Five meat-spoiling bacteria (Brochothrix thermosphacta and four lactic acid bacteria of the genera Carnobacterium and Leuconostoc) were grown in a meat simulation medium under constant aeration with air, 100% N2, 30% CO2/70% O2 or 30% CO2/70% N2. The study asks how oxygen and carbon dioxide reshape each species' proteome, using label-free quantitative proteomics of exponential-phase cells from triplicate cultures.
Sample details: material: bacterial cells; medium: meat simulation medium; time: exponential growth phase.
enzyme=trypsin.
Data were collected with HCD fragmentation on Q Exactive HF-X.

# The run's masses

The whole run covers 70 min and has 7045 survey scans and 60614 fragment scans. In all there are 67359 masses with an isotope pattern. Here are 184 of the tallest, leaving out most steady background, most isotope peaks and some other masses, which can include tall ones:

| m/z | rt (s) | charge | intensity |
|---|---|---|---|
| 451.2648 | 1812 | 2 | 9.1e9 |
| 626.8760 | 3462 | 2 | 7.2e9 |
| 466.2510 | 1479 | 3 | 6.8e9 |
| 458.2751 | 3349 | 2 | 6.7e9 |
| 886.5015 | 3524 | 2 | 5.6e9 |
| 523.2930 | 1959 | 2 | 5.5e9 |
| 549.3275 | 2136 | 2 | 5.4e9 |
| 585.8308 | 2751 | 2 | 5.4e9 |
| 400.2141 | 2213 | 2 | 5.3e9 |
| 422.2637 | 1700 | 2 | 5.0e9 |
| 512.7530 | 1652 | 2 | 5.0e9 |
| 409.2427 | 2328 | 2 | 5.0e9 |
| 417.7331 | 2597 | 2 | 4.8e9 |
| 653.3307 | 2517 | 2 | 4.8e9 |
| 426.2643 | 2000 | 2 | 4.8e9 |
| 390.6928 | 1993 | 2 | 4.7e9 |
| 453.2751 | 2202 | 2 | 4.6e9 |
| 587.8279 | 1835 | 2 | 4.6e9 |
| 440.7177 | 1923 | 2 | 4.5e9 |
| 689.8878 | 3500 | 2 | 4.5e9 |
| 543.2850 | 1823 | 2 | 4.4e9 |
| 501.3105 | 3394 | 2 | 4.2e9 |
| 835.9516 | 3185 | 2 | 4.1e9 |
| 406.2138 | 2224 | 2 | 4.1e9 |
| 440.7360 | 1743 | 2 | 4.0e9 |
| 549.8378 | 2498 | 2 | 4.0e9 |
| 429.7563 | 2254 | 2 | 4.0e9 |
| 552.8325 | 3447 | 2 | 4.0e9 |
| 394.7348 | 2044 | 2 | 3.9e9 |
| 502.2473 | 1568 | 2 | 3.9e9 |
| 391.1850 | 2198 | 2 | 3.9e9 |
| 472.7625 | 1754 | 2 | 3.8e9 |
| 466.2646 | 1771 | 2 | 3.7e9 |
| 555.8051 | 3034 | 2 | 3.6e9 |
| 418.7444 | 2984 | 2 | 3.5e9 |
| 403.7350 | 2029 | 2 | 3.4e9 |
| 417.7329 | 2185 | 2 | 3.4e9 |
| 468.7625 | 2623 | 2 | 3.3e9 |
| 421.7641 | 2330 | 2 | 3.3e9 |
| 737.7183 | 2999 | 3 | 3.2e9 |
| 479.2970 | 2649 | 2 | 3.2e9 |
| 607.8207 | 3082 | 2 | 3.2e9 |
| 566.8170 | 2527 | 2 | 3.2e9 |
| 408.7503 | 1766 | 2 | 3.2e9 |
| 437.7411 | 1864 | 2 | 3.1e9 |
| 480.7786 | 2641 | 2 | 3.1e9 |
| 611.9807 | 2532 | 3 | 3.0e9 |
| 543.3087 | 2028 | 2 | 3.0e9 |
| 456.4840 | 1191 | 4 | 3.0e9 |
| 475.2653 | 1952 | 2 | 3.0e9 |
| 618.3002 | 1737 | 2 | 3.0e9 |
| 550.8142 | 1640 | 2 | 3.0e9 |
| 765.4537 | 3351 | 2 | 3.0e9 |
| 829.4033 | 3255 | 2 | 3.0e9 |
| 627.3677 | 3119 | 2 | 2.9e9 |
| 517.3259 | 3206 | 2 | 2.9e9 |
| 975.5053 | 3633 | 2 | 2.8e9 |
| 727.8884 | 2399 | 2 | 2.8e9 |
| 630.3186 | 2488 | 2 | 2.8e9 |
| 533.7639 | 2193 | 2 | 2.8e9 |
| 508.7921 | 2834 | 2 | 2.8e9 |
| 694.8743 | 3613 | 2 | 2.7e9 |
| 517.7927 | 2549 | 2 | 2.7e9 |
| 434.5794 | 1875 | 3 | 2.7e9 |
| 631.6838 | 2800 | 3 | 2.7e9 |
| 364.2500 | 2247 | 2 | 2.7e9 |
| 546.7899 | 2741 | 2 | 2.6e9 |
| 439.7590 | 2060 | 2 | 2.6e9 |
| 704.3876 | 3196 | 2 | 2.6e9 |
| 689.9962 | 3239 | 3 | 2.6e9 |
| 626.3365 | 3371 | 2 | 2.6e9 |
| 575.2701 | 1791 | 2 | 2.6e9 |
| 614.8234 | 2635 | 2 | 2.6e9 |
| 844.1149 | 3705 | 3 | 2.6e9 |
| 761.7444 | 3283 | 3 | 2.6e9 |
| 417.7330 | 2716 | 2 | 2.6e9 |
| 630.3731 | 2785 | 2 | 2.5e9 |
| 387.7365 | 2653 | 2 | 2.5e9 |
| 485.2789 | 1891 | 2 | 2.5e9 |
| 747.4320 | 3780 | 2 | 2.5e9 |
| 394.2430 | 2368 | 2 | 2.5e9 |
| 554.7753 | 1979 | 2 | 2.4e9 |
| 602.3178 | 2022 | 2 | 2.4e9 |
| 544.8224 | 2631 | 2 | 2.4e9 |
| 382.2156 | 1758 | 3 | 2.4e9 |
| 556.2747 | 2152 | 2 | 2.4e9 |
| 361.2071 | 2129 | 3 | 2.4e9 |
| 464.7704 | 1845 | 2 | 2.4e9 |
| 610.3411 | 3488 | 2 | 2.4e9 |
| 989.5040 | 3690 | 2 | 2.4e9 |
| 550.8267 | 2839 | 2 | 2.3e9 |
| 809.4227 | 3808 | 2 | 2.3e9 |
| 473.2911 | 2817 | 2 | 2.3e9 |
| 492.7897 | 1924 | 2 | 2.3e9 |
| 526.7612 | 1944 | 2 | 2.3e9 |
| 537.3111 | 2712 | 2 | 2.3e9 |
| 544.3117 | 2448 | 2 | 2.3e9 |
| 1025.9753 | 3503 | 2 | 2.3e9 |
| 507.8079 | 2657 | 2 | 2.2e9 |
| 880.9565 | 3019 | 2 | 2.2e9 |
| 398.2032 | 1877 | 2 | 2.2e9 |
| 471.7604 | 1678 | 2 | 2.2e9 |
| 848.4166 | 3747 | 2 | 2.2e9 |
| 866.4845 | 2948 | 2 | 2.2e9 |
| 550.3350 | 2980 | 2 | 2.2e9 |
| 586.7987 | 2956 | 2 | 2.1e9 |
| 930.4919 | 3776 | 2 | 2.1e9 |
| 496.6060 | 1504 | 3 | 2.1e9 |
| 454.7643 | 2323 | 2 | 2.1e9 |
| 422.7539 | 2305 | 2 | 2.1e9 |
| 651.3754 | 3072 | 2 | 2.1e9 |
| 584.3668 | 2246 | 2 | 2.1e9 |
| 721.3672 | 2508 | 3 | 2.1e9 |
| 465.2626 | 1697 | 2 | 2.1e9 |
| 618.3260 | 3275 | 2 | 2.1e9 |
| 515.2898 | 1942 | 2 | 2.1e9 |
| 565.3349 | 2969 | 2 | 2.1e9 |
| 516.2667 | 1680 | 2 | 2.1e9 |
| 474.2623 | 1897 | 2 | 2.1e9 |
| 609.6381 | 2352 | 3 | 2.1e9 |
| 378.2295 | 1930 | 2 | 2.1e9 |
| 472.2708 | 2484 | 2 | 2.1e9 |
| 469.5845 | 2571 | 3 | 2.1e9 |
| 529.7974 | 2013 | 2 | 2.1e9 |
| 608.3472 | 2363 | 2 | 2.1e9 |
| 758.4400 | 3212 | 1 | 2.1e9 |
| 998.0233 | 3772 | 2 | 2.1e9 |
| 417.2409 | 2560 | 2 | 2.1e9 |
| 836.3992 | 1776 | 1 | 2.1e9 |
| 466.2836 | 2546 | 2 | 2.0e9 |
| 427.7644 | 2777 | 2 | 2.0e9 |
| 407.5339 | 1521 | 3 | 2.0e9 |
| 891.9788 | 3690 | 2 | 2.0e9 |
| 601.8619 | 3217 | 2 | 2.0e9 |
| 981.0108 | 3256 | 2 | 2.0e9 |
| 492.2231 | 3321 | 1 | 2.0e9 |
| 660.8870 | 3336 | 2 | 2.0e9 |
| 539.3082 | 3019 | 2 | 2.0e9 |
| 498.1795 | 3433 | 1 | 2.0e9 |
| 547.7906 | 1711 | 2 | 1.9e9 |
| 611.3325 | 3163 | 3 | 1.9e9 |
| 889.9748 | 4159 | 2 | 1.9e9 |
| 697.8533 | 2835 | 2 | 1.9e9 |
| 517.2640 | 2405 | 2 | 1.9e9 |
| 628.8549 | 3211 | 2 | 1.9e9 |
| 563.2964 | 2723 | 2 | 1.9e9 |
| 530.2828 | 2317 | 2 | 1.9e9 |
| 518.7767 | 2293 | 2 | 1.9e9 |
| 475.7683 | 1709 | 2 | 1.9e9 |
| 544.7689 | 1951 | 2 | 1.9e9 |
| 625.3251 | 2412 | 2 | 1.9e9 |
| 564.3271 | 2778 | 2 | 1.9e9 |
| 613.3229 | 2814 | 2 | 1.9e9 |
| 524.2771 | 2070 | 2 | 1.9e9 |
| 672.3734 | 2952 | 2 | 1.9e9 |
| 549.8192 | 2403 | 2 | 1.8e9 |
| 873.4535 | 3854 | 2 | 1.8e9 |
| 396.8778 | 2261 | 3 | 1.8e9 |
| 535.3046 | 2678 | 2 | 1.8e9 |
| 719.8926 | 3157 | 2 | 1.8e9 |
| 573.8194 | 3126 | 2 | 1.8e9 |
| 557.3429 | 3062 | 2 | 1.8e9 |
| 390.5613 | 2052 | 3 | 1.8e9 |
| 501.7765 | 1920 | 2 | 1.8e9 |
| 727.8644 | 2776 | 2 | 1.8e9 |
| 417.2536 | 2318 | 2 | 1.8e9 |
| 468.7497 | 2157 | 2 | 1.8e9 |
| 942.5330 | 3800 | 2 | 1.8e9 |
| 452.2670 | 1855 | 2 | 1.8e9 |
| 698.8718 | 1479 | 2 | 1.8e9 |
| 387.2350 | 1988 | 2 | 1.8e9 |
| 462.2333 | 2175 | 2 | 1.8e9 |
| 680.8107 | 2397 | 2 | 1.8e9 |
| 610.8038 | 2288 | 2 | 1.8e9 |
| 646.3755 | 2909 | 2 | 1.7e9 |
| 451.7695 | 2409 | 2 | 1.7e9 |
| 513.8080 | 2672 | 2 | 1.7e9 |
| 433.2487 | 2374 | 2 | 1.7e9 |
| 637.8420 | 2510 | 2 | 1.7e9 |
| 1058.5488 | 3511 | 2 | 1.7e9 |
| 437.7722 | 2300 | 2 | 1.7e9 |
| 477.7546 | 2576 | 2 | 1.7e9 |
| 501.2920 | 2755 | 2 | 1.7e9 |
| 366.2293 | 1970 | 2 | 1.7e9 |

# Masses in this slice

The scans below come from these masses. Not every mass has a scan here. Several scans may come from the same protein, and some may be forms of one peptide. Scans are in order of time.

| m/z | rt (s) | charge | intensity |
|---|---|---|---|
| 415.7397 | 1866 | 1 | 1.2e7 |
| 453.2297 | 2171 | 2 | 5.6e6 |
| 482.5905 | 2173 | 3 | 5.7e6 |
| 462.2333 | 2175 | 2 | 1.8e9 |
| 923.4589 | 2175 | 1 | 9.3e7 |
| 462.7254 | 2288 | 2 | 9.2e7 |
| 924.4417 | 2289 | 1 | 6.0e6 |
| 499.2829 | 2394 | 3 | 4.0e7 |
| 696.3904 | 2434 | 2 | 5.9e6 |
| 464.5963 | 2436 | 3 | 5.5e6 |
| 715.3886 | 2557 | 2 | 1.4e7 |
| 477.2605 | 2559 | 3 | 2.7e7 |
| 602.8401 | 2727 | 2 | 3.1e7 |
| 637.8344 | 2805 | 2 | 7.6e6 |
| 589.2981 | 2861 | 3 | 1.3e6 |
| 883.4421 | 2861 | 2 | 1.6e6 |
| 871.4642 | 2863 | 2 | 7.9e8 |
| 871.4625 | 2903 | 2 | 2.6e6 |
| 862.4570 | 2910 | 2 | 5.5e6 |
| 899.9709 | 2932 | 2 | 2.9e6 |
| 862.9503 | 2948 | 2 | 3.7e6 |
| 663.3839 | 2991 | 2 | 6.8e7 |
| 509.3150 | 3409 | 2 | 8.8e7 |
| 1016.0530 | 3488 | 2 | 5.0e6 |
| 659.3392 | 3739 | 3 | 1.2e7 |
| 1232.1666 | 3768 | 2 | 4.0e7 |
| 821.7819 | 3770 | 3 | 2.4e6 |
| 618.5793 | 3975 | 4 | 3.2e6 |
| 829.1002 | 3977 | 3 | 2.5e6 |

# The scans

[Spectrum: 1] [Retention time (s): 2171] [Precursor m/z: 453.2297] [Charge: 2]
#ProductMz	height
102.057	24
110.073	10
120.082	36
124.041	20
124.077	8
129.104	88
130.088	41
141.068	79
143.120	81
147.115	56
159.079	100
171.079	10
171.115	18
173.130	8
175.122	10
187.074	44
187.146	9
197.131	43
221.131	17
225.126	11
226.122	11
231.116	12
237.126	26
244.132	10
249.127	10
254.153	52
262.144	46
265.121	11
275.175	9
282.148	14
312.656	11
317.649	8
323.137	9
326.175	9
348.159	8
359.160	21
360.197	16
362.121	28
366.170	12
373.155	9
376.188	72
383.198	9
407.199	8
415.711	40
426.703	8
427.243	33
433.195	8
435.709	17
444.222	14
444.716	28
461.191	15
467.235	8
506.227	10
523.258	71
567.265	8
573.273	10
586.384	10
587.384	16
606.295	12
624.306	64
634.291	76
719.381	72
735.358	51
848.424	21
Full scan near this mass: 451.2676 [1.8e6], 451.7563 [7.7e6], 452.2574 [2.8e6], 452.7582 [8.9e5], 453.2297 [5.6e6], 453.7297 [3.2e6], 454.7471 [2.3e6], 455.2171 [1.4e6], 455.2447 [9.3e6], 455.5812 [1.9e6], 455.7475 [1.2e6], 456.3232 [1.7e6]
Possible peptides: unassigned

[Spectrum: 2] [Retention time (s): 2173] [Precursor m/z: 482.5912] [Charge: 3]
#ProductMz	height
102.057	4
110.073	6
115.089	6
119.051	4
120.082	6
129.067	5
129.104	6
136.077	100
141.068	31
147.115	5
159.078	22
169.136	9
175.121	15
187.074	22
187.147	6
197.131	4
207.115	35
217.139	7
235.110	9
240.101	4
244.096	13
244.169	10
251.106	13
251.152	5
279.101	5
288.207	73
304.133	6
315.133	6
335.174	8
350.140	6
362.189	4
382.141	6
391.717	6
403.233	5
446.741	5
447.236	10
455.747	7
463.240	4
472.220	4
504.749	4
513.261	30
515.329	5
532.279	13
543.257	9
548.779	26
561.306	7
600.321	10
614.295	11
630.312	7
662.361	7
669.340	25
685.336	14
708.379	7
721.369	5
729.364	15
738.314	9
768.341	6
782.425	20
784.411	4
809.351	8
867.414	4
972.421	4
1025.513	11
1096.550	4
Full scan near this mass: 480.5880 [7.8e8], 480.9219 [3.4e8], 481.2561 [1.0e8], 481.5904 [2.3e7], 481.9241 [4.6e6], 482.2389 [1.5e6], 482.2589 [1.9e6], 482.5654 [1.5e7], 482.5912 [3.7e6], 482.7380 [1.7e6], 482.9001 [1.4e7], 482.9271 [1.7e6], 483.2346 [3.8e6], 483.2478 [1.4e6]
Possible peptides:
1. RADEAAAVM(ox)GLTPK | 90%
Protein: acetyl-CoA carboxytransferase (C122C_0891, A0A9Q3XSR4)
Matched peaks: 102.057 = Imm-E, 129.104 = y1-H2O+, 147.115 = y1+, 244.169 = y2+, 472.220 = b4+, 515.329 = y5+, 543.257 = b5+, 614.295 = b6+, 662.361 = y6+, 685.336 = b7+, 784.411 = b8+

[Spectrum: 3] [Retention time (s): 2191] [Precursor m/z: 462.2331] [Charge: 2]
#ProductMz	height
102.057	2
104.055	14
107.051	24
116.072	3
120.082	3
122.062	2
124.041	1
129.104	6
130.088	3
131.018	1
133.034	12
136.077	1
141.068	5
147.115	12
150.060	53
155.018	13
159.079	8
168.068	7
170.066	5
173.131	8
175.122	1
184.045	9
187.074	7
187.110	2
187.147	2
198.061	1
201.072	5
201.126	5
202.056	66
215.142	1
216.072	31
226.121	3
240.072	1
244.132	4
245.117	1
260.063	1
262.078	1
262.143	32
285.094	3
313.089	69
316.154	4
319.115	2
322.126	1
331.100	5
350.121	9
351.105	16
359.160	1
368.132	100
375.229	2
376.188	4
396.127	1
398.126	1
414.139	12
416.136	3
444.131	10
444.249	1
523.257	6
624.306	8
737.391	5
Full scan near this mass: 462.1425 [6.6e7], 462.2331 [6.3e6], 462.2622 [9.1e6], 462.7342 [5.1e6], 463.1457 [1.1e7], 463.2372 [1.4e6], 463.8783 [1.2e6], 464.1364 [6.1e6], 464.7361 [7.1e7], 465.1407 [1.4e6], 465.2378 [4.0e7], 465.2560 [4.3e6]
Possible peptides:
1. GELTFNDK | 99%
Protein: Stress response regulator gls24 homolog (KIJ12_05060, A0A9Q3SX80)
Matched peaks: 102.057 = Imm-E, 120.082 = Imm-F, 129.104 = y1-H2O+, 130.088 = y1-NH3+, 147.115 = y1+, 159.079 = a2+, 187.074 = b2+, 244.132 = y2-H2O+, 245.117 = y2-NH3+, 262.143 = y2+, 359.160 = y3-NH3+, 376.188 = y3+, 523.257 = y4+, 624.306 = y5+, 737.391 = y6+

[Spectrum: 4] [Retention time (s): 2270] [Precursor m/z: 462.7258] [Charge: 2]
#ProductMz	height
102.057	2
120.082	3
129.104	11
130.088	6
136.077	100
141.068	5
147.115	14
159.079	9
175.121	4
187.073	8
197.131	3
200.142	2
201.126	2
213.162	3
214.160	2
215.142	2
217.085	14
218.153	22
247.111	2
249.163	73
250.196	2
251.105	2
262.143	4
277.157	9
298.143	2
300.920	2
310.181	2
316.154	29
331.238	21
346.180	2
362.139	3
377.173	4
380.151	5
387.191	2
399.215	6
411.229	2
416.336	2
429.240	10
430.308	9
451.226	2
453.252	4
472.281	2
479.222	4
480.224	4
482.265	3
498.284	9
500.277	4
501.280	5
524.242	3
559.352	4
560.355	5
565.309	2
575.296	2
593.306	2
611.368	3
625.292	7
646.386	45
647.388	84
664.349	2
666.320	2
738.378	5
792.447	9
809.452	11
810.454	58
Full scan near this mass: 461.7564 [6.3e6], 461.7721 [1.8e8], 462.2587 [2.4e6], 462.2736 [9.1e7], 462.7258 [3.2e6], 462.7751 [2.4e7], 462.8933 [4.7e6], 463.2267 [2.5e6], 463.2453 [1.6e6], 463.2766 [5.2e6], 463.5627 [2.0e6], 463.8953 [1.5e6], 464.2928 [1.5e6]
Compared with scan 3, this peptide measures about 0.99 Da heavier. The peaks in common include that scan's b2+, y1+ and y2+. Shifted by that mass: scan 3's y3+ to 377.173, y4+ to 524.242, y5+ to 625.292, y6+ to 738.378.
Possible peptides:
1. GELTFN(deam)DK | 90%
Protein: Stress response regulator gls24 homolog (KIJ12_05060, A0A9Q3SX80)
Matched peaks: 102.057 = Imm-E, 120.082 = Imm-F, 129.104 = y1-H2O+, 130.088 = y1-NH3+, 147.115 = y1+, 159.079 = a2+, 187.073 = b2+, 262.143 = y2+, 377.173 = y3+, 524.242 = y4+, 625.292 = y5+, 738.378 = y6+

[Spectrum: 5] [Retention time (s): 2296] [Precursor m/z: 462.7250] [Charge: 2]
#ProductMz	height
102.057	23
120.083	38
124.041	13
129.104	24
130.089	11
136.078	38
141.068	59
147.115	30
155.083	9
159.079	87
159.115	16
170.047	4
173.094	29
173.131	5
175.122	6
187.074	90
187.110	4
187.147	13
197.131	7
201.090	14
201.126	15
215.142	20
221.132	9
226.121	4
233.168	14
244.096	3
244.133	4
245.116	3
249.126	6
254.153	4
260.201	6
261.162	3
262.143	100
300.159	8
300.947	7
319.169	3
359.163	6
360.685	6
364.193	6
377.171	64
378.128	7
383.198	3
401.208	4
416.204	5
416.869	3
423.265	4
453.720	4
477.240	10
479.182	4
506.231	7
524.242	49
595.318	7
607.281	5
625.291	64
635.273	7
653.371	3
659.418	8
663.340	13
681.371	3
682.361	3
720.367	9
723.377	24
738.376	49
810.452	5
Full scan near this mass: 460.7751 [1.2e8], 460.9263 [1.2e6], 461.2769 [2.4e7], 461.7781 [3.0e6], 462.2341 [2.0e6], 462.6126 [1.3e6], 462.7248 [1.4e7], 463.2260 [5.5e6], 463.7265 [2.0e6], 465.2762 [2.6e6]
Same precursor as scan 4 and at about the same time. Recurring here: scan 4's b2+, y1+, y2+, y3+, y4+, y5+ and y6+.
Possible peptides:
1. GELTFN(deam)DK | 99%
Protein: Stress response regulator gls24 homolog (KIJ12_05060, A0A9Q3SX80)
Matched peaks: 102.057 = Imm-E, 120.083 = Imm-F, 129.104 = y1-H2O+, 130.089 = y1-NH3+, 147.115 = y1+, 159.079 = a2+, 187.074 = b2+, 187.147 = internal LT-CO, 197.131 = internal LT-H2O, 215.142 = internal LT, 221.132 = internal TF-CO, 244.133 = y2-H2O+, 245.116 = y2-NH3+, 249.126 = internal TF, 262.143 = y2+, 300.159 = b3+, 359.163 = y3-H2O+, 360.685 = y6-H2O++, 377.171 = y3+, 383.198 = b4-H2O+, 401.208 = b4+, 453.720 = prec-H2O++, 477.240 = internal LTFN(deam), 479.182 = internal TFN(deam)D, 506.231 = y4-H2O+, 524.242 = y4+, 607.281 = y5-H2O+, 625.291 = y5+, 720.367 = y6-H2O+, 738.376 = y6+

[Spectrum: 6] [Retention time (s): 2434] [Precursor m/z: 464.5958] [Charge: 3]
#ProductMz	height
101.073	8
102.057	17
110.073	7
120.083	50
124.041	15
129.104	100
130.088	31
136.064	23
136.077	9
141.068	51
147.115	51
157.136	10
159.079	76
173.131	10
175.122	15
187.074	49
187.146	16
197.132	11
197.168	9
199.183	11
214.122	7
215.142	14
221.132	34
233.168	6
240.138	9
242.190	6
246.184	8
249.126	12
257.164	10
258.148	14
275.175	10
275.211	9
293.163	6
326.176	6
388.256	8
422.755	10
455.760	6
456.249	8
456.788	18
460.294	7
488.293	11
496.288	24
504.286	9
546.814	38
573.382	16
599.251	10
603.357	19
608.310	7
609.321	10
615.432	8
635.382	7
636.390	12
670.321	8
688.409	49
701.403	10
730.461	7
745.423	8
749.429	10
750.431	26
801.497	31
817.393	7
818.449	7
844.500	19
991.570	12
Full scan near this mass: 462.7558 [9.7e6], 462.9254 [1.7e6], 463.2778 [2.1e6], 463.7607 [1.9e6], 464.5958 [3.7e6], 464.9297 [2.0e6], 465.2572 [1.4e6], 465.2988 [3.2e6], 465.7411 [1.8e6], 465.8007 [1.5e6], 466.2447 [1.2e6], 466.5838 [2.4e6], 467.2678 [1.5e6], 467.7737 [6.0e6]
Relative to scan 3, the neutral mass is about 468.31 Da heavier. The peaks in common include that scan's b2+ and y1+. Shifted by that mass: scan 3's y2+ to 730.461 (y6+ here), y3+ to 844.500 (y7+ here), y4+ to 991.570 (y8+ here).
Possible peptides:
1. GELTFNDKVIQK | 99%
Protein: Stress response regulator gls24 homolog (KIJ12_05060, A0A9Q3SX80)
Matched peaks: 101.073 = Imm-Q, 102.057 = Imm-E, 120.083 = Imm-F, 129.104 = y1-H2O+, 130.088 = y1-NH3+, 147.115 = y1+, 159.079 = a2+, 187.074 = b2+, 257.164 = y2-H2O+, 258.148 = y2-NH3+, 275.175 = y2+, 422.755 = y7++, 496.288 = y8++, 546.814 = y9++, 603.357 = y10++, 615.432 = y5+, 730.461 = y6+, 844.500 = y7+, 991.570 = y8+

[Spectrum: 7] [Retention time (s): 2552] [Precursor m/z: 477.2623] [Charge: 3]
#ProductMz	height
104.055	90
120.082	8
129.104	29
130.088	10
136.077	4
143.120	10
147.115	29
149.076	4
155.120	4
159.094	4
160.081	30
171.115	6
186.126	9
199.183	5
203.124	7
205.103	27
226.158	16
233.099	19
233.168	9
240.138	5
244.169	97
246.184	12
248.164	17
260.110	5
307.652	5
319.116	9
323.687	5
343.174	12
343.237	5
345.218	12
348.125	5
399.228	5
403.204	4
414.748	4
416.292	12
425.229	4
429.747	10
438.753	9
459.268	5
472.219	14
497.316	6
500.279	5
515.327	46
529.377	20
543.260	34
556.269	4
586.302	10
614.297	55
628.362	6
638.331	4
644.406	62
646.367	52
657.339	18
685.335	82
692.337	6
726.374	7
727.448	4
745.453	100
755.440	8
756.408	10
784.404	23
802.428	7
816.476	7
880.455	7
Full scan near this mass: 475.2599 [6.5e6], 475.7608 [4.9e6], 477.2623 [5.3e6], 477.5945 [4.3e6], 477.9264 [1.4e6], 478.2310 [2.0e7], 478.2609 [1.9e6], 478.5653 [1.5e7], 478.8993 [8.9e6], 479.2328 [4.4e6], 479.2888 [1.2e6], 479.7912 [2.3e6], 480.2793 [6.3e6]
Against scan 2, the neutral mass is about 15.99 Da lighter. Recurring here: that scan's b4+, b5+, b6+, b7+, b8+, y1+, y2+ and y5+. Shifted by that mass: that scan's y6+ to 646.367.
Possible peptides:
1. RADEAAAVMGLTPK | 99%
Protein: acetyl-CoA carboxytransferase (C122C_0891, A0A9Q3XSR4)
Matched peaks: 104.055 = Imm-M, 129.104 = y1-H2O+, 130.088 = y1-NH3+, 143.120 = internal AV-CO, 147.115 = y1+, 171.115 = internal AV, 226.158 = y2-H2O+, 244.169 = y2+, 307.652 = b6++, 323.687 = y6++, 343.174 = b3+, 345.218 = y3+, 403.204 = internal MGLT, 425.229 = y13+++, 472.219 = b4+, 497.316 = y5-H2O+, 515.327 = y5+, 543.260 = b5+, 586.302 = a6+, 614.297 = b6+, 628.362 = y6-H2O+, 646.367 = y6+, 657.339 = a7+, 685.335 = b7+, 756.408 = a8+, 784.404 = b8+, 816.476 = y8+

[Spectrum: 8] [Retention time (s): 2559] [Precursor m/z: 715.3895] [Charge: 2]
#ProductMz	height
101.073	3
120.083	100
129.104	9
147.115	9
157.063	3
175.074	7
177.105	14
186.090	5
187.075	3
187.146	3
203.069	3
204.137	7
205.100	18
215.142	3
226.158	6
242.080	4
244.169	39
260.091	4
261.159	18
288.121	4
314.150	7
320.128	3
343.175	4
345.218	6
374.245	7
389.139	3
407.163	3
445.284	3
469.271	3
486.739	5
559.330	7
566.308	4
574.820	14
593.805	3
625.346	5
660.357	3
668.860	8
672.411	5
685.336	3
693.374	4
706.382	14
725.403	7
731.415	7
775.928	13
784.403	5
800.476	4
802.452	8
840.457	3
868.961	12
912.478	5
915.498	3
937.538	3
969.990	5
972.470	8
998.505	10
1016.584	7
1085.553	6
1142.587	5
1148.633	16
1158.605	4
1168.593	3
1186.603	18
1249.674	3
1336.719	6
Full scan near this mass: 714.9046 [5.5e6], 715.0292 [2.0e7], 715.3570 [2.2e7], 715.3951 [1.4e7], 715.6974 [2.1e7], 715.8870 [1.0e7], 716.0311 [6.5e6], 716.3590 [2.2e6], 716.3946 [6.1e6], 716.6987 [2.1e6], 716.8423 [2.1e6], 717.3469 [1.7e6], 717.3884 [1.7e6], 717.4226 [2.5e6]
The same neutral mass as scan 7, at another charge and at about the same time. The peaks in common include that scan's b3+, b7+, b8+, y1+, y2+ and y3+.
Possible peptides:
1. RADEAAAVMGLTPK | 99%
Protein: acetyl-CoA carboxytransferase (C122C_0891, A0A9Q3XSR4)
Matched peaks: 129.104 = y1-H2O+, 147.115 = y1+, 226.158 = y2-H2O+, 244.169 = y2+, 343.175 = b3+, 345.218 = y3+, 486.739 = b10++, 593.805 = b12++, 685.336 = b7+, 706.382 = prec-H2O++, 784.403 = b8+, 972.470 = b10+, 1085.553 = b11+, 1158.605 = a12+, 1168.593 = b12-H2O+, 1186.603 = b12+

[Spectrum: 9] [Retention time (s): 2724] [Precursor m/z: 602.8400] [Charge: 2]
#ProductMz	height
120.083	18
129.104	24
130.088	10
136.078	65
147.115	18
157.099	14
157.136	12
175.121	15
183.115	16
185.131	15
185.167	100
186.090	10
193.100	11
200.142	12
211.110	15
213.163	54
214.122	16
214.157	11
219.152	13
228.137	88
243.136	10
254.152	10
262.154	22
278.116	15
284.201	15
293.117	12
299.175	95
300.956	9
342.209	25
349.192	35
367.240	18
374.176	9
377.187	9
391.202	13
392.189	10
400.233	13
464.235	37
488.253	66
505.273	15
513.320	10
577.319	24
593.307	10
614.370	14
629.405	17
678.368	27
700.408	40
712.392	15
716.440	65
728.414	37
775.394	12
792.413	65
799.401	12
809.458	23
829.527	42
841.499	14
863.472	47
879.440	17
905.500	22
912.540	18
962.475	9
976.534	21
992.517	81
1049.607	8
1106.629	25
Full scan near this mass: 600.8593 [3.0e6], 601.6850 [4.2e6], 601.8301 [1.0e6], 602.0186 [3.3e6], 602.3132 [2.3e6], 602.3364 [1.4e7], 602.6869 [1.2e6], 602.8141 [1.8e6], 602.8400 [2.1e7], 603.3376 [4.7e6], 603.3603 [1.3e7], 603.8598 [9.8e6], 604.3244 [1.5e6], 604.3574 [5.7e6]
Possible peptides:
1. VIEYVIPESR | 99%
Protein: acetyl-CoA carboxytransferase (C122C_0891, A0A9Q3XSR4)
Matched peaks: 136.078 = Imm-Y, 175.121 = y1+, 185.167 = a2+, 213.163 = b2+, 262.154 = y2+, 342.209 = b3+, 374.176 = y3-NH3+, 391.202 = y3+, 392.189 = internal EYV, 488.253 = y4+, 505.273 = b4+, 700.408 = y6+, 863.472 = y7+, 992.517 = y8+
Likely also present: LNALNTIAM(ox)AR/2 at m/z 602.34, with 228.137 = b2+, 299.175 = b3+, 464.235 = y4+, 577.319 = y5+, 678.368 = y6+, 792.413 = y7+, 905.500 = y8+, 976.534 = y9+

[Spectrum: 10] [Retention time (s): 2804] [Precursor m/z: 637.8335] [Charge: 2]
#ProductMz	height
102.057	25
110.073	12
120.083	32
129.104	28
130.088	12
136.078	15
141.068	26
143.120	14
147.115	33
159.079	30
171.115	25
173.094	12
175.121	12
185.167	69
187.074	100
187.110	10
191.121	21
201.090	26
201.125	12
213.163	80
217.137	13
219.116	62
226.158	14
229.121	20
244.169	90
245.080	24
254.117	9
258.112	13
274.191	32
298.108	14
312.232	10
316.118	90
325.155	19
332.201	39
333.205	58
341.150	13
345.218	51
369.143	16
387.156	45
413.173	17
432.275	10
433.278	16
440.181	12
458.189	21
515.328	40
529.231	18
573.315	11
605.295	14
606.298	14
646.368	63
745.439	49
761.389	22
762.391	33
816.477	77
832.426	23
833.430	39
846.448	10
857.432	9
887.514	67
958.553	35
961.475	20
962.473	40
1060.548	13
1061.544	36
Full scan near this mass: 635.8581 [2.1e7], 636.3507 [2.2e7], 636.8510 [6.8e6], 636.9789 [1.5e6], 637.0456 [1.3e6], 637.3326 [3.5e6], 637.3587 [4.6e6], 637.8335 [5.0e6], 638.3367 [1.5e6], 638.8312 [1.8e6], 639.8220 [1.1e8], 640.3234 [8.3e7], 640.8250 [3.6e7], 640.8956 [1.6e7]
Possible peptides:
1. ADEAAAVMGLTPK selected as M+1 | 99%
Protein: acetyl-CoA carboxytransferase (C122C_0891, A0A9Q3XSR4)
Matched peaks: 102.057 = Imm-E, 129.104 = y1-H2O+, 130.088 = y1-NH3+, 143.120 = internal AV-CO, 147.115 = y1+, 159.079 = a2+, 171.115 = internal AV, 173.094 = internal EA-CO, 187.074 = b2+, 201.090 = internal EA, 226.158 = y2-H2O+, 244.169 = y2+, 245.080 = internal DE, 298.108 = b3-H2O+, 316.118 = b3+, 345.218 = y3+, 369.143 = b4-H2O+, 387.156 = b4+, 440.181 = b5-H2O+, 515.328 = y5+, 529.231 = b6+, 646.368 = y6+, 745.439 = y7+, 816.477 = y8+, 887.514 = y9+, 958.553 = y10+

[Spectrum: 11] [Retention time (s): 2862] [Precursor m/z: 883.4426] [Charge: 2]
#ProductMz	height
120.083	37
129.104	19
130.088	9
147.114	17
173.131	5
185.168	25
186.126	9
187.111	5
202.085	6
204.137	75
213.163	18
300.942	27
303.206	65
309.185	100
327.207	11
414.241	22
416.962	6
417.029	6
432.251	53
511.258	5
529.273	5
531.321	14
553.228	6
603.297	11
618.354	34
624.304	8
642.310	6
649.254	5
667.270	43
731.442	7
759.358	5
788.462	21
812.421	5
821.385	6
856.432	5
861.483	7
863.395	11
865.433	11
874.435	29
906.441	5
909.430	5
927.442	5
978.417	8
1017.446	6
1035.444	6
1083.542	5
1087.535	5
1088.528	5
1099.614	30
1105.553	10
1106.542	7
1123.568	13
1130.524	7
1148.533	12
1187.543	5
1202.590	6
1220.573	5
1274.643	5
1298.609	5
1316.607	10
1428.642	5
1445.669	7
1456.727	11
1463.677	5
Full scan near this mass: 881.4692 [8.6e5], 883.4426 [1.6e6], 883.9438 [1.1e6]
Possible peptides:
1. IVNSDNPVDGISVEVGK plus an aluminium ion in place of three protons (+23.958 Da), site not determined | 90%
Protein: Stress response regulator gls24 homolog (KIJ12_05060, A0A9Q3SX80)
Matched peaks: 129.104 = y1-H2O+, 130.088 = y1-NH3+, 147.114 = y1+, 185.168 = a2+, 186.126 = y2-H2O+, 187.111 = y2-NH3+, 202.085 = internal NS, 204.137 = y2+, 213.163 = b2+, 303.206 = y3+, 327.207 = b3+, 414.241 = b4+, 432.251 = y4+, 531.321 = y5+, 553.228 = b5+, 618.354 = y6+, 649.254 = b6-H2O+, 667.270 = b6+, 731.442 = y7+, 788.462 = y8+, 863.395 = b8+, 874.435 = prec-H2O++, 978.417 = b9+, 1035.444 = b10+, 1099.614 = y11+, 1130.524 = b11-H2O+, 1148.533 = b11+, 1445.669 = b14-H2O+, 1463.677 = b14+

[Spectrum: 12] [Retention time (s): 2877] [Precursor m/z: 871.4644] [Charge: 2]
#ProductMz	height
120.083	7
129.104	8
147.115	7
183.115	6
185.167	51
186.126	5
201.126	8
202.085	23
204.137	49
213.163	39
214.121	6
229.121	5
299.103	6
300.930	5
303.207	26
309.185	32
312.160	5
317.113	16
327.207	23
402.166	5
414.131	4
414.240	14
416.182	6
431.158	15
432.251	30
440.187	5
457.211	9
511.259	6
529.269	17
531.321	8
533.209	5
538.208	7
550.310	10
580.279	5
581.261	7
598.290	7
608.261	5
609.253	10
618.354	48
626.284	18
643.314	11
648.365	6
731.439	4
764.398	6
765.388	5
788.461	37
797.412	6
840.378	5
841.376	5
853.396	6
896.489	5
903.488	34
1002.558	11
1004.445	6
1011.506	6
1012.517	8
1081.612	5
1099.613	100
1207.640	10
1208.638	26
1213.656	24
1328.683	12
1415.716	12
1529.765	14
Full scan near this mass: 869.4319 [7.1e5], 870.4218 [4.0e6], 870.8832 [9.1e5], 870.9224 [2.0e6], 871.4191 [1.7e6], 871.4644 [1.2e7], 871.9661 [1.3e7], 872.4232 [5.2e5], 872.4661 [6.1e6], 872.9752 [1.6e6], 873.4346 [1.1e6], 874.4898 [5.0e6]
Relative to scan 11, the neutral mass is about 23.96 Da lighter. The peaks in common include that scan's y2+, y3+, y4+, y5+, y6+, y7+, y8+ and y11+. Moved by the same mass: that scan's b5+ to 529.269, b6+ to 643.314.
Possible peptides:
1. IVNSDNPVDGISVEVGK | 99%
Protein: Stress response regulator gls24 homolog (KIJ12_05060, A0A9Q3SX80)
Matched peaks: 129.104 = y1-H2O+, 147.115 = y1+, 183.115 = internal IS-H2O, 185.167 = a2+, 186.126 = y2-H2O+, 201.126 = internal IS, 202.085 = internal NS, 204.137 = y2+, 213.163 = b2+, 214.121 = internal VN, 229.121 = internal VE, 299.103 = internal NSD-H2O, 303.207 = y3+, 312.160 = internal PVD, 317.113 = internal NSD, 327.207 = b3+, 414.240 = b4+, 416.182 = internal VNSD, 431.158 = internal NSDN, 432.251 = y4+, 511.259 = b5-H2O+, 529.269 = b5+, 531.321 = y5+, 550.310 = y11++, 618.354 = y6+, 626.284 = b6-NH3+, 643.314 = b6+, 731.439 = y7+, 765.388 = y15++, 788.461 = y8+, 903.488 = y9+, 1002.558 = y10+, 1081.612 = y11-H2O+, 1099.613 = y11+, 1213.656 = y12+, 1328.683 = y13+, 1415.716 = y14+, 1529.765 = y15+

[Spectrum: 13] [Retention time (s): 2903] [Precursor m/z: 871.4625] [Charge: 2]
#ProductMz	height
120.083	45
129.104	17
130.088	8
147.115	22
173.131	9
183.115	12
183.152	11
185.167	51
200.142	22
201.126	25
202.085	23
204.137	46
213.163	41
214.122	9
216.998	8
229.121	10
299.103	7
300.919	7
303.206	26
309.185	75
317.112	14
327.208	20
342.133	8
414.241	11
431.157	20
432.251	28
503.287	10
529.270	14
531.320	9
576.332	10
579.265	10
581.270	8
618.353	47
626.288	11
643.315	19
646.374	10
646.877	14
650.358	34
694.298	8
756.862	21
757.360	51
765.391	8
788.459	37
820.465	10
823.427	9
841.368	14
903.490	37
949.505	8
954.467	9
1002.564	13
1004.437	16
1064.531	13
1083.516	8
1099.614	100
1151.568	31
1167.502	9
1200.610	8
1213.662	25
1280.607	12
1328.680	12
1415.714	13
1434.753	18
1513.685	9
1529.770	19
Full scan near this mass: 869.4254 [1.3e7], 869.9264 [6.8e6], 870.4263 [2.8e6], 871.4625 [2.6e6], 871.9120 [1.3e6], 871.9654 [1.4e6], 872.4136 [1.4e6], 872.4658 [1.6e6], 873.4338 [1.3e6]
Same precursor as scan 12 and at about the same time. The peaks in common include that scan's y9+, y10+, y11+, y12+, y13+, y14+, y15+ and y15++.
Possible peptides:
1. IVNSDNPVDGISVEVGK | 99%
Protein: Stress response regulator gls24 homolog (KIJ12_05060, A0A9Q3SX80)
Matched peaks: 129.104 = y1-H2O+, 130.088 = y1-NH3+, 147.115 = y1+, 173.131 = internal IS-CO, 183.115 = internal IS-H2O, 185.167 = a2+, 201.126 = internal IS, 202.085 = internal NS, 204.137 = y2+, 213.163 = b2+, 214.122 = internal VN, 229.121 = internal VE, 299.103 = internal NSD-H2O, 303.206 = y3+, 317.112 = internal NSD, 327.208 = b3+, 414.241 = b4+, 431.157 = internal NSDN, 432.251 = y4+, 529.270 = b5+, 531.320 = y5+, 618.353 = y6+, 626.288 = b6-NH3+, 643.315 = b6+, 765.391 = y15++, 788.459 = y8+, 903.490 = y9+, 954.467 = b9+, 1002.564 = y10+, 1099.614 = y11+, 1213.662 = y12+, 1328.680 = y13+, 1415.714 = y14+, 1529.770 = y15+

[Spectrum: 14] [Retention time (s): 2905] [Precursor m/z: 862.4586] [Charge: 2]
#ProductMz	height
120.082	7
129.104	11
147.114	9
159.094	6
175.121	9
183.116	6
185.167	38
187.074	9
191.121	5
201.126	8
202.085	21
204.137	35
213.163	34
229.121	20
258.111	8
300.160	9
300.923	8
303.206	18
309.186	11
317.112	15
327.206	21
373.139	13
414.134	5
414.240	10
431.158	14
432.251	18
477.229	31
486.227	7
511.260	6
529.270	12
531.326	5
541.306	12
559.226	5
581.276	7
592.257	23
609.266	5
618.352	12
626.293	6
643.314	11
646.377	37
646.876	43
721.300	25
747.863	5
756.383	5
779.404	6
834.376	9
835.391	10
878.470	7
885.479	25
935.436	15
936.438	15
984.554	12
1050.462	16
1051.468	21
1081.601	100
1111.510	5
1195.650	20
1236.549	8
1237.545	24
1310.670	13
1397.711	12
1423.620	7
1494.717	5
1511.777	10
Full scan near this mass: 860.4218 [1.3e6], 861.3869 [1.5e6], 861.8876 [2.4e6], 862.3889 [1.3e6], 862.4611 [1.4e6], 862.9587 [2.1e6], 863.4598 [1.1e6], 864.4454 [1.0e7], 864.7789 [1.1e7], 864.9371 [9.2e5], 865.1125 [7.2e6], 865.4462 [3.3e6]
Relative to scan 13, the neutral mass is about 18.01 Da lighter. Shared peaks include that scan's b5+, b6+, y1+, y2+, y3+, y4+, y5+ and y6+. Moved by the same mass: scan 13's y9+ to 885.479, y10+ to 984.554, y11+ to 1081.601, y12+ to 1195.650, y13+ to 1310.670.
Possible peptides:
1. IVNSDNPVD(-h2o)GISVEVGK | 85%
Protein: Stress response regulator gls24 homolog (KIJ12_05060, A0A9Q3SX80)
Matched peaks: 129.104 = y1-H2O+, 147.114 = y1+, 183.116 = internal IS-H2O, 185.167 = a2+, 201.126 = internal IS, 202.085 = internal NS, 204.137 = y2+, 213.163 = b2+, 229.121 = internal VE, 303.206 = y3+, 317.112 = internal NSD, 327.206 = b3+, 414.240 = b4+, 431.158 = internal NSDN, 432.251 = y4+, 511.260 = b5-H2O+, 529.270 = b5+, 531.326 = y5+, 541.306 = y11++, 618.352 = y6+, 626.293 = b6-NH3+, 643.314 = b6+, 747.863 = y15-NH3++, 756.383 = y15++, 885.479 = y9+, 984.554 = y10+, 1081.601 = y11+, 1195.650 = y12+, 1310.670 = y13+, 1397.711 = y14+, 1494.717 = y15-NH3+

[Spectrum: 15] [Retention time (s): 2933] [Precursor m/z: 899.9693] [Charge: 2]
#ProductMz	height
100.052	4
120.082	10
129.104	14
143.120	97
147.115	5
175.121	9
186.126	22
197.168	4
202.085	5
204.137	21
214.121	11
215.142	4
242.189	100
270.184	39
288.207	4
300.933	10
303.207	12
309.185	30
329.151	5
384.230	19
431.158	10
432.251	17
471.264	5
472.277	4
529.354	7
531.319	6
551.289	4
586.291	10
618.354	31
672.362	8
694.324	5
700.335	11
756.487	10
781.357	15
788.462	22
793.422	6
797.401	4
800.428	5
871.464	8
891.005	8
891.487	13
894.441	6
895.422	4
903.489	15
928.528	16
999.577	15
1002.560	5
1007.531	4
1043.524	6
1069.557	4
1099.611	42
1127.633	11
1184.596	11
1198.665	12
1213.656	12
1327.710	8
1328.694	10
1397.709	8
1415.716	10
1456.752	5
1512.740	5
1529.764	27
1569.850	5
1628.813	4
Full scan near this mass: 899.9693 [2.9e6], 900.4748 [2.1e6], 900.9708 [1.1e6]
Against scan 12, this peptide measures about 57.01 Da heavier. Recurring here: scan 12's y8+, y9+, y10+, y11+, y12+, y13+, y14+ and y15+. Moved by the same mass: that scan's b5+ to 586.291, b6+ to 700.335.
Possible peptides:
1. (cam)-IVNSDNPVDGISVEVGK | 70%
Protein: Stress response regulator gls24 homolog (KIJ12_05060, A0A9Q3SX80), if the peptide is right
Matched peaks: 129.104 = y1-H2O+, 143.120 = a1+, 147.115 = y1+, 186.126 = y2-H2O+, 202.085 = internal NS, 204.137 = y2+, 214.121 = internal VN, 242.189 = a2+, 270.184 = b2+, 303.207 = y3+, 384.230 = b3+, 431.158 = internal NSDN, 432.251 = y4+, 471.264 = b4+, 531.319 = y5+, 586.291 = b5+, 618.354 = y6+, 700.335 = b6+, 788.462 = y8+, 903.489 = y9+, 1002.560 = y10+, 1099.611 = y11+, 1213.656 = y12+, 1328.694 = y13+, 1397.709 = y14-H2O+, 1415.716 = y14+, 1512.740 = y15-NH3+, 1529.764 = y15+

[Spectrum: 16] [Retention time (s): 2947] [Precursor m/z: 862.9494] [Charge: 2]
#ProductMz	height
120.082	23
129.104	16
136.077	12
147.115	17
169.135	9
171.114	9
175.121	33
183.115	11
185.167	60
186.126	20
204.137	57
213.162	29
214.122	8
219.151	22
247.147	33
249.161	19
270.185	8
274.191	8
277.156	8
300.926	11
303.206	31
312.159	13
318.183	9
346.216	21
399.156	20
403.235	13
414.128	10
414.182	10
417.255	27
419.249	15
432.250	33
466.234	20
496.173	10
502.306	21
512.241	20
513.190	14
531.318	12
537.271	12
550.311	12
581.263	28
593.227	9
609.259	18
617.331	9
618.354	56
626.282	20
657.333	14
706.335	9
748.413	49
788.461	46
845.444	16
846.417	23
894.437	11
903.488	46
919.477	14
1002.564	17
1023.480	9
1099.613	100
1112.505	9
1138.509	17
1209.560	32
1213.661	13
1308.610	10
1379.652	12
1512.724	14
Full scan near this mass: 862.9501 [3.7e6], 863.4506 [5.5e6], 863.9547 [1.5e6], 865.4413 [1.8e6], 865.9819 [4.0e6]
Relative to scan 13, this peptide measures about 17.03 Da lighter. Shared peaks include that scan's y4+, y5+, y6+, y8+, y9+, y10+, y11+ and y12+. Shifted by that mass: scan 13's b5+ to 512.241, b6+ to 626.282, y15+ to 1512.724.
Possible peptides:
1. IVN(-nh3)SDNPVDGISVEVGK | 70%
Protein: Stress response regulator gls24 homolog (KIJ12_05060, A0A9Q3SX80), if the peptide is right
Matched peaks: 129.104 = y1-H2O+, 147.115 = y1+, 171.114 = internal GI, 185.167 = a2+, 186.126 = y2-H2O+, 204.137 = y2+, 213.162 = b2+, 303.206 = y3+, 312.159 = internal PVD, 399.156 = internal VN(-nh3)SD, 414.128 = internal N(-nh3)SDN, 432.250 = y4+, 512.241 = b5+, 531.318 = y5+, 550.311 = y11++, 609.259 = b6-NH3+, 618.354 = y6+, 626.282 = b6+, 788.461 = y8+, 903.488 = y9+, 1002.564 = y10+, 1099.613 = y11+, 1213.661 = y12+, 1512.724 = y15+

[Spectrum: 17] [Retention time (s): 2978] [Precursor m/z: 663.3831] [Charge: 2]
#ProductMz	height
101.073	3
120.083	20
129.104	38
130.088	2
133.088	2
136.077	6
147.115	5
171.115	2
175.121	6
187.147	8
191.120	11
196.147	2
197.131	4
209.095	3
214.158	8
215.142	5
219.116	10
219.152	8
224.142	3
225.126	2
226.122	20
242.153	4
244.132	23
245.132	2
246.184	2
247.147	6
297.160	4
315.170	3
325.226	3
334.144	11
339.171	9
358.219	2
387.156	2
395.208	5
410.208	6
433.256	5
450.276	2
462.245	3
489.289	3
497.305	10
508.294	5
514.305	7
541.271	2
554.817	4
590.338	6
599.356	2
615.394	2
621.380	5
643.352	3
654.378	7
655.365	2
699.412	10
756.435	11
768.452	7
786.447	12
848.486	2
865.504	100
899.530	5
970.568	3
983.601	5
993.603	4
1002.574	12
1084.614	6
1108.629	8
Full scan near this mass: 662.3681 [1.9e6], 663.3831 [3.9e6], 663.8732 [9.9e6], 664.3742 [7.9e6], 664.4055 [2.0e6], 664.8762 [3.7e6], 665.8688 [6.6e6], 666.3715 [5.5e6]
Possible peptides:
1. QLNALSPQDLVK | 99%
Protein: acetyl-CoA carboxytransferase (C122C_0891, A0A9Q3XSR4)
Matched peaks: 101.073 = a1+, 129.104 = y1-H2O+, 130.088 = y1-NH3+, 147.115 = y1+, 214.158 = a2+, 224.142 = b2-H2O+, 225.126 = b2-NH3+, 242.153 = b2+, 246.184 = y2+, 339.171 = b3-NH3+, 410.208 = b4-NH3+, 599.356 = y11++, 654.378 = prec-H2O++, 699.412 = y6+, 786.447 = y7+, 899.530 = y8+, 970.568 = y9+, 1084.614 = y10+

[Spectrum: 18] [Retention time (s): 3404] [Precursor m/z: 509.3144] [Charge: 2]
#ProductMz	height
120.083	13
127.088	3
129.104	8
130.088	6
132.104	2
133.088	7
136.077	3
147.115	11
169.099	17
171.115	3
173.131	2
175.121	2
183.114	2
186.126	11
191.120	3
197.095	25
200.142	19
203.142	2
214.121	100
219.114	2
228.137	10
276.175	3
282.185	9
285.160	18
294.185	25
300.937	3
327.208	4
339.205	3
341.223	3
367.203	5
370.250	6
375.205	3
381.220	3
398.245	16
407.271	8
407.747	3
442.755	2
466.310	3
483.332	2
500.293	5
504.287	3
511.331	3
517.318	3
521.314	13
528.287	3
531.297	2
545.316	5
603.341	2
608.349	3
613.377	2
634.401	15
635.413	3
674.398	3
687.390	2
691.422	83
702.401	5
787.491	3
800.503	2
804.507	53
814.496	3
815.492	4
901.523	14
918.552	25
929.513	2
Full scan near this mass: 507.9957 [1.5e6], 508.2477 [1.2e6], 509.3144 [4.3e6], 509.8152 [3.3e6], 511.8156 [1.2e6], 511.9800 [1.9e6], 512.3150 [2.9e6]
Possible peptides:
1. VNIGLNLFK | 99%
Protein: acetyl-CoA carboxytransferase (C122C_0891, A0A9Q3XSR4)
Matched peaks: 120.083 = Imm-F, 129.104 = y1-H2O+, 130.088 = y1-NH3+, 147.115 = y1+, 171.115 = internal IG, 186.126 = a2+, 197.095 = b2-NH3+, 200.142 = internal NI-CO, 214.121 = b2+, 228.137 = internal NI, 276.175 = y2-H2O+, 285.160 = internal NIG, 294.185 = y2+, 327.208 = b3+, 341.223 = internal LNL, 367.203 = b4-NH3+, 375.205 = internal NLF, 398.245 = internal NIGL, 407.271 = y3+, 504.287 = y4-NH3+, 521.314 = y4+, 634.401 = y5+, 674.398 = y6-NH3+, 691.422 = y6+, 804.507 = y7+, 901.523 = y8-NH3+, 918.552 = y8+

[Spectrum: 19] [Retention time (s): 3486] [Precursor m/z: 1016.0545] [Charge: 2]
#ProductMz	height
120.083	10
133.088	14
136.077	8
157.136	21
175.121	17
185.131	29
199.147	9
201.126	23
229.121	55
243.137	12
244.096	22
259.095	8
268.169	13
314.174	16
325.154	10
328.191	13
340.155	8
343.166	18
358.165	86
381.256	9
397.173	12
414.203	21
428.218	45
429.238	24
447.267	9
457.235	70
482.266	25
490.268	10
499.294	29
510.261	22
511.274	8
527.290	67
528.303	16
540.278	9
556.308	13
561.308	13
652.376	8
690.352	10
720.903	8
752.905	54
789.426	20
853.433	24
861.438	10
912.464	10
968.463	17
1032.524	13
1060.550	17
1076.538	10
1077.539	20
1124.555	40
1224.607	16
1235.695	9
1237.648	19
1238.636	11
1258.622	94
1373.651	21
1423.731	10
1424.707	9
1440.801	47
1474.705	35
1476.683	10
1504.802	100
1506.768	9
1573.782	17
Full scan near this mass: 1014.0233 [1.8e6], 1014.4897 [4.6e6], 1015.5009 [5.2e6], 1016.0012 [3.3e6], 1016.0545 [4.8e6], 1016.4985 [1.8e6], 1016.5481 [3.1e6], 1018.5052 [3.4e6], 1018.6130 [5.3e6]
Possible peptides:
1. AIENVPGLLGVDGGFM(ox)ANIK | 90%
Protein: Stress response regulator gls24 homolog (KIJ12_05060, A0A9Q3SX80)
Matched peaks: 120.083 = Imm-F, 157.136 = a2+, 185.131 = b2+, 268.169 = internal PGL, 314.174 = b3+, 325.154 = internal ENV-H2O, 343.166 = internal ENV, 381.256 = internal PGLL, 428.218 = b4+, 499.294 = a5+, 510.261 = b5-NH3+, 527.290 = b5+, 720.903 = y15-CH4SO++, 752.905 = y15++, 853.433 = y8+, 968.463 = y9+, 1060.550 = y11-CH4SO+, 1124.555 = y11+, 1237.648 = y12+, 1440.801 = y15-CH4SO+, 1504.802 = y15+

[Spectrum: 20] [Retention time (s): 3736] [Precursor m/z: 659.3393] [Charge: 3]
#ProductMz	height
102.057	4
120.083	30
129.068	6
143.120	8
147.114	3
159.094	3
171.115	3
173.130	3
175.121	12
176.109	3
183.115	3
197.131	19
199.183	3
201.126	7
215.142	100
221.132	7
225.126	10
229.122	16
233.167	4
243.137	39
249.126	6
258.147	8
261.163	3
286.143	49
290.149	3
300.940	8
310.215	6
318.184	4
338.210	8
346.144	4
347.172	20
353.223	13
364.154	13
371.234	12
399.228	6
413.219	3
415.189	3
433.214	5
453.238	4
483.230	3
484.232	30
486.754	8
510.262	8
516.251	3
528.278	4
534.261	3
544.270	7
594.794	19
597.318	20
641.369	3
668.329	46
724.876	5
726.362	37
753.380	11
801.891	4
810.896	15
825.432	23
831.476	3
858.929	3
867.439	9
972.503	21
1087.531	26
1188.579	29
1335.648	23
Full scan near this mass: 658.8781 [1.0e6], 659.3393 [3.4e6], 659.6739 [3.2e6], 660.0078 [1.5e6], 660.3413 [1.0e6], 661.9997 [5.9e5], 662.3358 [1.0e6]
Possible peptides:
1. EIIDGIFTDFVELHGDR | 99%
Protein: acetyl-CoA carboxytransferase (C122C_0891, A0A9Q3XSR4)
Matched peaks: 102.057 = a1+, 120.083 = Imm-F, 143.120 = internal GI-CO, 171.115 = internal GI, 175.121 = y1+, 201.126 = internal ID-CO, 215.142 = a2+, 221.132 = internal FT-CO, 225.126 = b2-H2O+, 229.122 = internal ID, 233.167 = internal IF-CO, 243.137 = b2+, 249.126 = internal FT, 261.163 = internal IF, 286.143 = internal IDG, 290.149 = y2+, 318.184 = internal GIF, 338.210 = b3-H2O+, 346.144 = internal FTD-H2O, 347.172 = y3+, 364.154 = internal FTD, 399.228 = internal IIDG, 413.219 = y7++, 433.214 = internal DGIF, 453.238 = b4-H2O+, 484.232 = y4+, 486.754 = y8++, 510.262 = b5-H2O+, 528.278 = b5+, 544.270 = y9++, 594.794 = y10++, 597.318 = y5+, 668.329 = y11++, 724.876 = y12++, 726.362 = y6+, 753.380 = y13++, 801.891 = y14-H2O++, 810.896 = y14++, 825.432 = y7+, 858.929 = y15-NH3++, 867.439 = y15++, 972.503 = y8+, 1087.531 = y9+, 1188.579 = y10+, 1335.648 = y11+

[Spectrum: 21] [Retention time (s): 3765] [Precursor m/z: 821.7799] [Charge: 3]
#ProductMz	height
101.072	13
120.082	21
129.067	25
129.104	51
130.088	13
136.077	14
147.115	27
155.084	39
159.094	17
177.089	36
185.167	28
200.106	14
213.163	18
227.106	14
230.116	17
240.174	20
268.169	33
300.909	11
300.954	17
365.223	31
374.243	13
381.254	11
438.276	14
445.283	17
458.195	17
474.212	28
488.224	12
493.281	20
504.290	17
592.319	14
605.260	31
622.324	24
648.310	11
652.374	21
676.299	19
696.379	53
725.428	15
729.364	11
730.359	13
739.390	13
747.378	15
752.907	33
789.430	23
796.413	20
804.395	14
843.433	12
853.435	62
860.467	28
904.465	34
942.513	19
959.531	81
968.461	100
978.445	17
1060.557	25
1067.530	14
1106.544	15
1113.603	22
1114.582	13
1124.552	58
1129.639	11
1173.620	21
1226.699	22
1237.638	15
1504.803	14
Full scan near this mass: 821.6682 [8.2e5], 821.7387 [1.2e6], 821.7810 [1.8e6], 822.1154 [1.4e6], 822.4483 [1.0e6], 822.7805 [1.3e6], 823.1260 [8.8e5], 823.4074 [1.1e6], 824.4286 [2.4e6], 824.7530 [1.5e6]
Relative to scan 19, this peptide measures about 432.22 Da heavier. Recurring here: scan 19's y8+, y9+, y11+, y12+, y15+ and y15++. Shifted by that mass: that scan's b5+ to 959.531 (b9+ here).
Possible peptides:
1. VIGYAIENVPGLLGVDGGFM(ox)ANIK | 99%
Protein: Stress response regulator gls24 homolog (KIJ12_05060, A0A9Q3SX80)
Matched peaks: 120.082 = Imm-F, 129.104 = y1-H2O+, 130.088 = y1-NH3+, 136.077 = Imm-Y, 147.115 = y1+, 155.084 = internal PG, 185.167 = a2+, 213.163 = b2+, 268.169 = internal PGL, 374.243 = y3+, 381.254 = internal PGLL, 438.276 = internal PGLLG, 445.283 = y4+, 504.290 = b5+, 592.319 = y5+, 739.390 = y6+, 752.907 = y15++, 789.430 = y8-CH4SO+, 796.413 = y7+, 843.433 = b8-NH3+, 853.435 = y8+, 860.467 = b8+, 904.465 = y9-CH4SO+, 942.513 = b9-NH3+, 959.531 = b9+, 968.461 = y9+, 1060.557 = y11-CH4SO+, 1067.530 = y10+, 1106.544 = y11-H2O+, 1113.603 = b11+, 1124.552 = y11+, 1173.620 = y23-H2O++, 1226.699 = b12+, 1237.638 = y12+, 1504.803 = y15+

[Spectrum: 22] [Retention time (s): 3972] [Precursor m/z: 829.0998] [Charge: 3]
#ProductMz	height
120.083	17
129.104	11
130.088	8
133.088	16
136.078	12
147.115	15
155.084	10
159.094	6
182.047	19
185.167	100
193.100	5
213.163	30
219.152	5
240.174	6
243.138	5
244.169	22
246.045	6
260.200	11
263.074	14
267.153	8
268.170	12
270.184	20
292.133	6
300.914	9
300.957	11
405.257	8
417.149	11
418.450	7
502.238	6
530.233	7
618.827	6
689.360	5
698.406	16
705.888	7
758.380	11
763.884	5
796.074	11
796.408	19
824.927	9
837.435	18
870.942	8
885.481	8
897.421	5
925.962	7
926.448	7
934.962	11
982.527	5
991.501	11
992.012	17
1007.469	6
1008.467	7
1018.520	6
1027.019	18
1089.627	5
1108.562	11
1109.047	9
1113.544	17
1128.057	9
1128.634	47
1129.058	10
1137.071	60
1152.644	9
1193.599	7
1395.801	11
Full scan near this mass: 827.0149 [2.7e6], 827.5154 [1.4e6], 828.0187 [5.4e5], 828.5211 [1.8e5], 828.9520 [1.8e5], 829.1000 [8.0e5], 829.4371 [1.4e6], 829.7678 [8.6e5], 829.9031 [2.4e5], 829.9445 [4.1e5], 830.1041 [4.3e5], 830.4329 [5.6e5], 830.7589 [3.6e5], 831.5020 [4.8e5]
Possible peptides:
1. VIGYAIENVPGLLGVDGGFMANIK and a calcium ion in place of two protons (+37.947 Da), position not fixed by the fragments | 40%
Protein: Stress response regulator gls24 homolog (KIJ12_05060, A0A9Q3SX80), if the peptide is right
Matched peaks: 120.083 = Imm-F, 129.104 = y1-H2O+, 130.088 = y1-NH3+, 136.078 = Imm-Y, 147.115 = y1+, 155.084 = internal PG, 185.167 = a2+, 213.163 = b2+, 260.200 = y2+, 268.170 = internal PGL, 270.184 = b3+, 292.133 = internal GYA, 758.380 = y22+++, 796.074 = y23+++, 796.408 = y23+++ isotope, 837.435 = y8+, 925.962 = y18-H2O++, 926.448 = y18-NH3++, 934.962 = y18++, 991.501 = y19++, 992.012 = y19++ isotope, 1018.520 = y20-NH3++, 1027.019 = y20++, 1108.562 = y11+, 1128.057 = y22-H2O++, 1137.071 = y22++, 1193.599 = y23++

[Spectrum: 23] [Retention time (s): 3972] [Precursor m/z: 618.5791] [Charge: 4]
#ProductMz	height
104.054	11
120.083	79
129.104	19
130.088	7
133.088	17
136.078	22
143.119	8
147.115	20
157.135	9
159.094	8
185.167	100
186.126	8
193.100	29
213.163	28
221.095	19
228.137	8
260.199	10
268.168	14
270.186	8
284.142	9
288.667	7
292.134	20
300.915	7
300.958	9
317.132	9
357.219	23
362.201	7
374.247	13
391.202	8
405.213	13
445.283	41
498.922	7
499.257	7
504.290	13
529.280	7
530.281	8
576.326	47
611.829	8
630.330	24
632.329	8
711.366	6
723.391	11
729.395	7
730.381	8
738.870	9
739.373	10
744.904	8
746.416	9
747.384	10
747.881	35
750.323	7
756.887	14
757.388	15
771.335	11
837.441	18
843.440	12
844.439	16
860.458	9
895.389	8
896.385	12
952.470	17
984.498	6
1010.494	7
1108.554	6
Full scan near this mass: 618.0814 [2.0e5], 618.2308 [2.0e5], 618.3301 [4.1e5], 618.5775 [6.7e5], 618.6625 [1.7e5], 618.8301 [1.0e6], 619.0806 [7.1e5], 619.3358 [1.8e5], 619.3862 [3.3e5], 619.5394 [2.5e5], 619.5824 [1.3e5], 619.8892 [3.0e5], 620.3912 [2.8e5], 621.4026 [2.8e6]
Possible peptides: unassigned

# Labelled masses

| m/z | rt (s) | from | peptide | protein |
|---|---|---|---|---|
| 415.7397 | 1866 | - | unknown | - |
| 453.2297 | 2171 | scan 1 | unknown | - |
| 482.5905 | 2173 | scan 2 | RADEAAAVM(ox)GLTPK | acetyl-CoA carboxytransferase (A0A9Q3XSR4) |
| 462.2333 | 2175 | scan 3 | GELTFNDK | Stress response regulator gls24 homolog (A0A9Q3SX80) |
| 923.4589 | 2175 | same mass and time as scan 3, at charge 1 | GELTFNDK | Stress response regulator gls24 homolog (A0A9Q3SX80) |
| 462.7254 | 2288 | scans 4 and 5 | GELTFN(deam)DK | Stress response regulator gls24 homolog (A0A9Q3SX80) |
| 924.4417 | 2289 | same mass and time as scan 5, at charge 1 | GELTFN(deam)DK | Stress response regulator gls24 homolog (A0A9Q3SX80) |
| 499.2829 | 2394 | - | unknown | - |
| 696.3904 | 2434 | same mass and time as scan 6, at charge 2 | GELTFNDKVIQK | Stress response regulator gls24 homolog (A0A9Q3SX80) |
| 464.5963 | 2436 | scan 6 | GELTFNDKVIQK | Stress response regulator gls24 homolog (A0A9Q3SX80) |
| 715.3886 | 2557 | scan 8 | RADEAAAVMGLTPK | acetyl-CoA carboxytransferase (A0A9Q3XSR4) |
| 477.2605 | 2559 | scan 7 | RADEAAAVMGLTPK | acetyl-CoA carboxytransferase (A0A9Q3XSR4) |
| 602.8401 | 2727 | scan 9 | VIEYVIPESR | acetyl-CoA carboxytransferase (A0A9Q3XSR4) |
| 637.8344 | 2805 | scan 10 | ADEAAAVMGLTPK selected as M+1 | acetyl-CoA carboxytransferase (A0A9Q3XSR4) |
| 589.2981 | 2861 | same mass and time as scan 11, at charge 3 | IVNSDNPVDGISVEVGK, carrying an aluminium ion in place of three protons (+23.958 Da) at an undetermined site | Stress response regulator gls24 homolog (A0A9Q3SX80) |
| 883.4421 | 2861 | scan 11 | IVNSDNPVDGISVEVGK with an aluminium ion in place of three protons (+23.958 Da); the site is not settled | Stress response regulator gls24 homolog (A0A9Q3SX80) |
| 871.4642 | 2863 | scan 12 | IVNSDNPVDGISVEVGK | Stress response regulator gls24 homolog (A0A9Q3SX80) |
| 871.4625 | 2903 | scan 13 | IVNSDNPVDGISVEVGK | Stress response regulator gls24 homolog (A0A9Q3SX80) |
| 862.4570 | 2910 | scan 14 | IVNSDNPVD(-h2o)GISVEVGK | Stress response regulator gls24 homolog (A0A9Q3SX80) |
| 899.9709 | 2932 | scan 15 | (cam)-IVNSDNPVDGISVEVGK (uncertain) | Stress response regulator gls24 homolog (A0A9Q3SX80), if the peptide is right |
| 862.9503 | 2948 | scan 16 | IVN(-nh3)SDNPVDGISVEVGK (uncertain) | Stress response regulator gls24 homolog (A0A9Q3SX80), if the peptide is right |
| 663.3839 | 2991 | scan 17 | QLNALSPQDLVK | acetyl-CoA carboxytransferase (A0A9Q3XSR4) |
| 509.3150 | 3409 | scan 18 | VNIGLNLFK | acetyl-CoA carboxytransferase (A0A9Q3XSR4) |
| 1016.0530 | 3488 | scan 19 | AIENVPGLLGVDGGFM(ox)ANIK | Stress response regulator gls24 homolog (A0A9Q3SX80) |
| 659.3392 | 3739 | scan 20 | EIIDGIFTDFVELHGDR | acetyl-CoA carboxytransferase (A0A9Q3XSR4) |
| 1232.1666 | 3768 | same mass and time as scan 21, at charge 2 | VIGYAIENVPGLLGVDGGFM(ox)ANIK | Stress response regulator gls24 homolog (A0A9Q3SX80) |
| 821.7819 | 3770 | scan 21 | VIGYAIENVPGLLGVDGGFM(ox)ANIK | Stress response regulator gls24 homolog (A0A9Q3SX80) |
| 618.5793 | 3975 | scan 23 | unknown | - |
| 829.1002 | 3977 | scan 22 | VIGYAIENVPGLLGVDGGFMANIK plus a calcium ion in place of two protons (+37.947 Da), site not determined (only a guess) | Stress response regulator gls24 homolog (A0A9Q3SX80), if the peptide is right |

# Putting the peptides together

- Scans 2, 7, 8, 9, 10, 17, 18 and 20: 6 peptides of acetyl-CoA carboxytransferase (C122C_0891, A0A9Q3XSR4). These scans cover residues 2-10, 31-47, 197-210, 217-226 and 245-256 of its 265 residues.
- Scans 3, 4, 5, 6, 11, 12, 13, 14, 19 and 21: 5 peptides of Stress response regulator gls24 homolog (KIJ12_05060, A0A9Q3SX80). These scans cover residues 18-53 and 56-72 of its 173 residues. Scans 15, 16 and 22 may belong here too.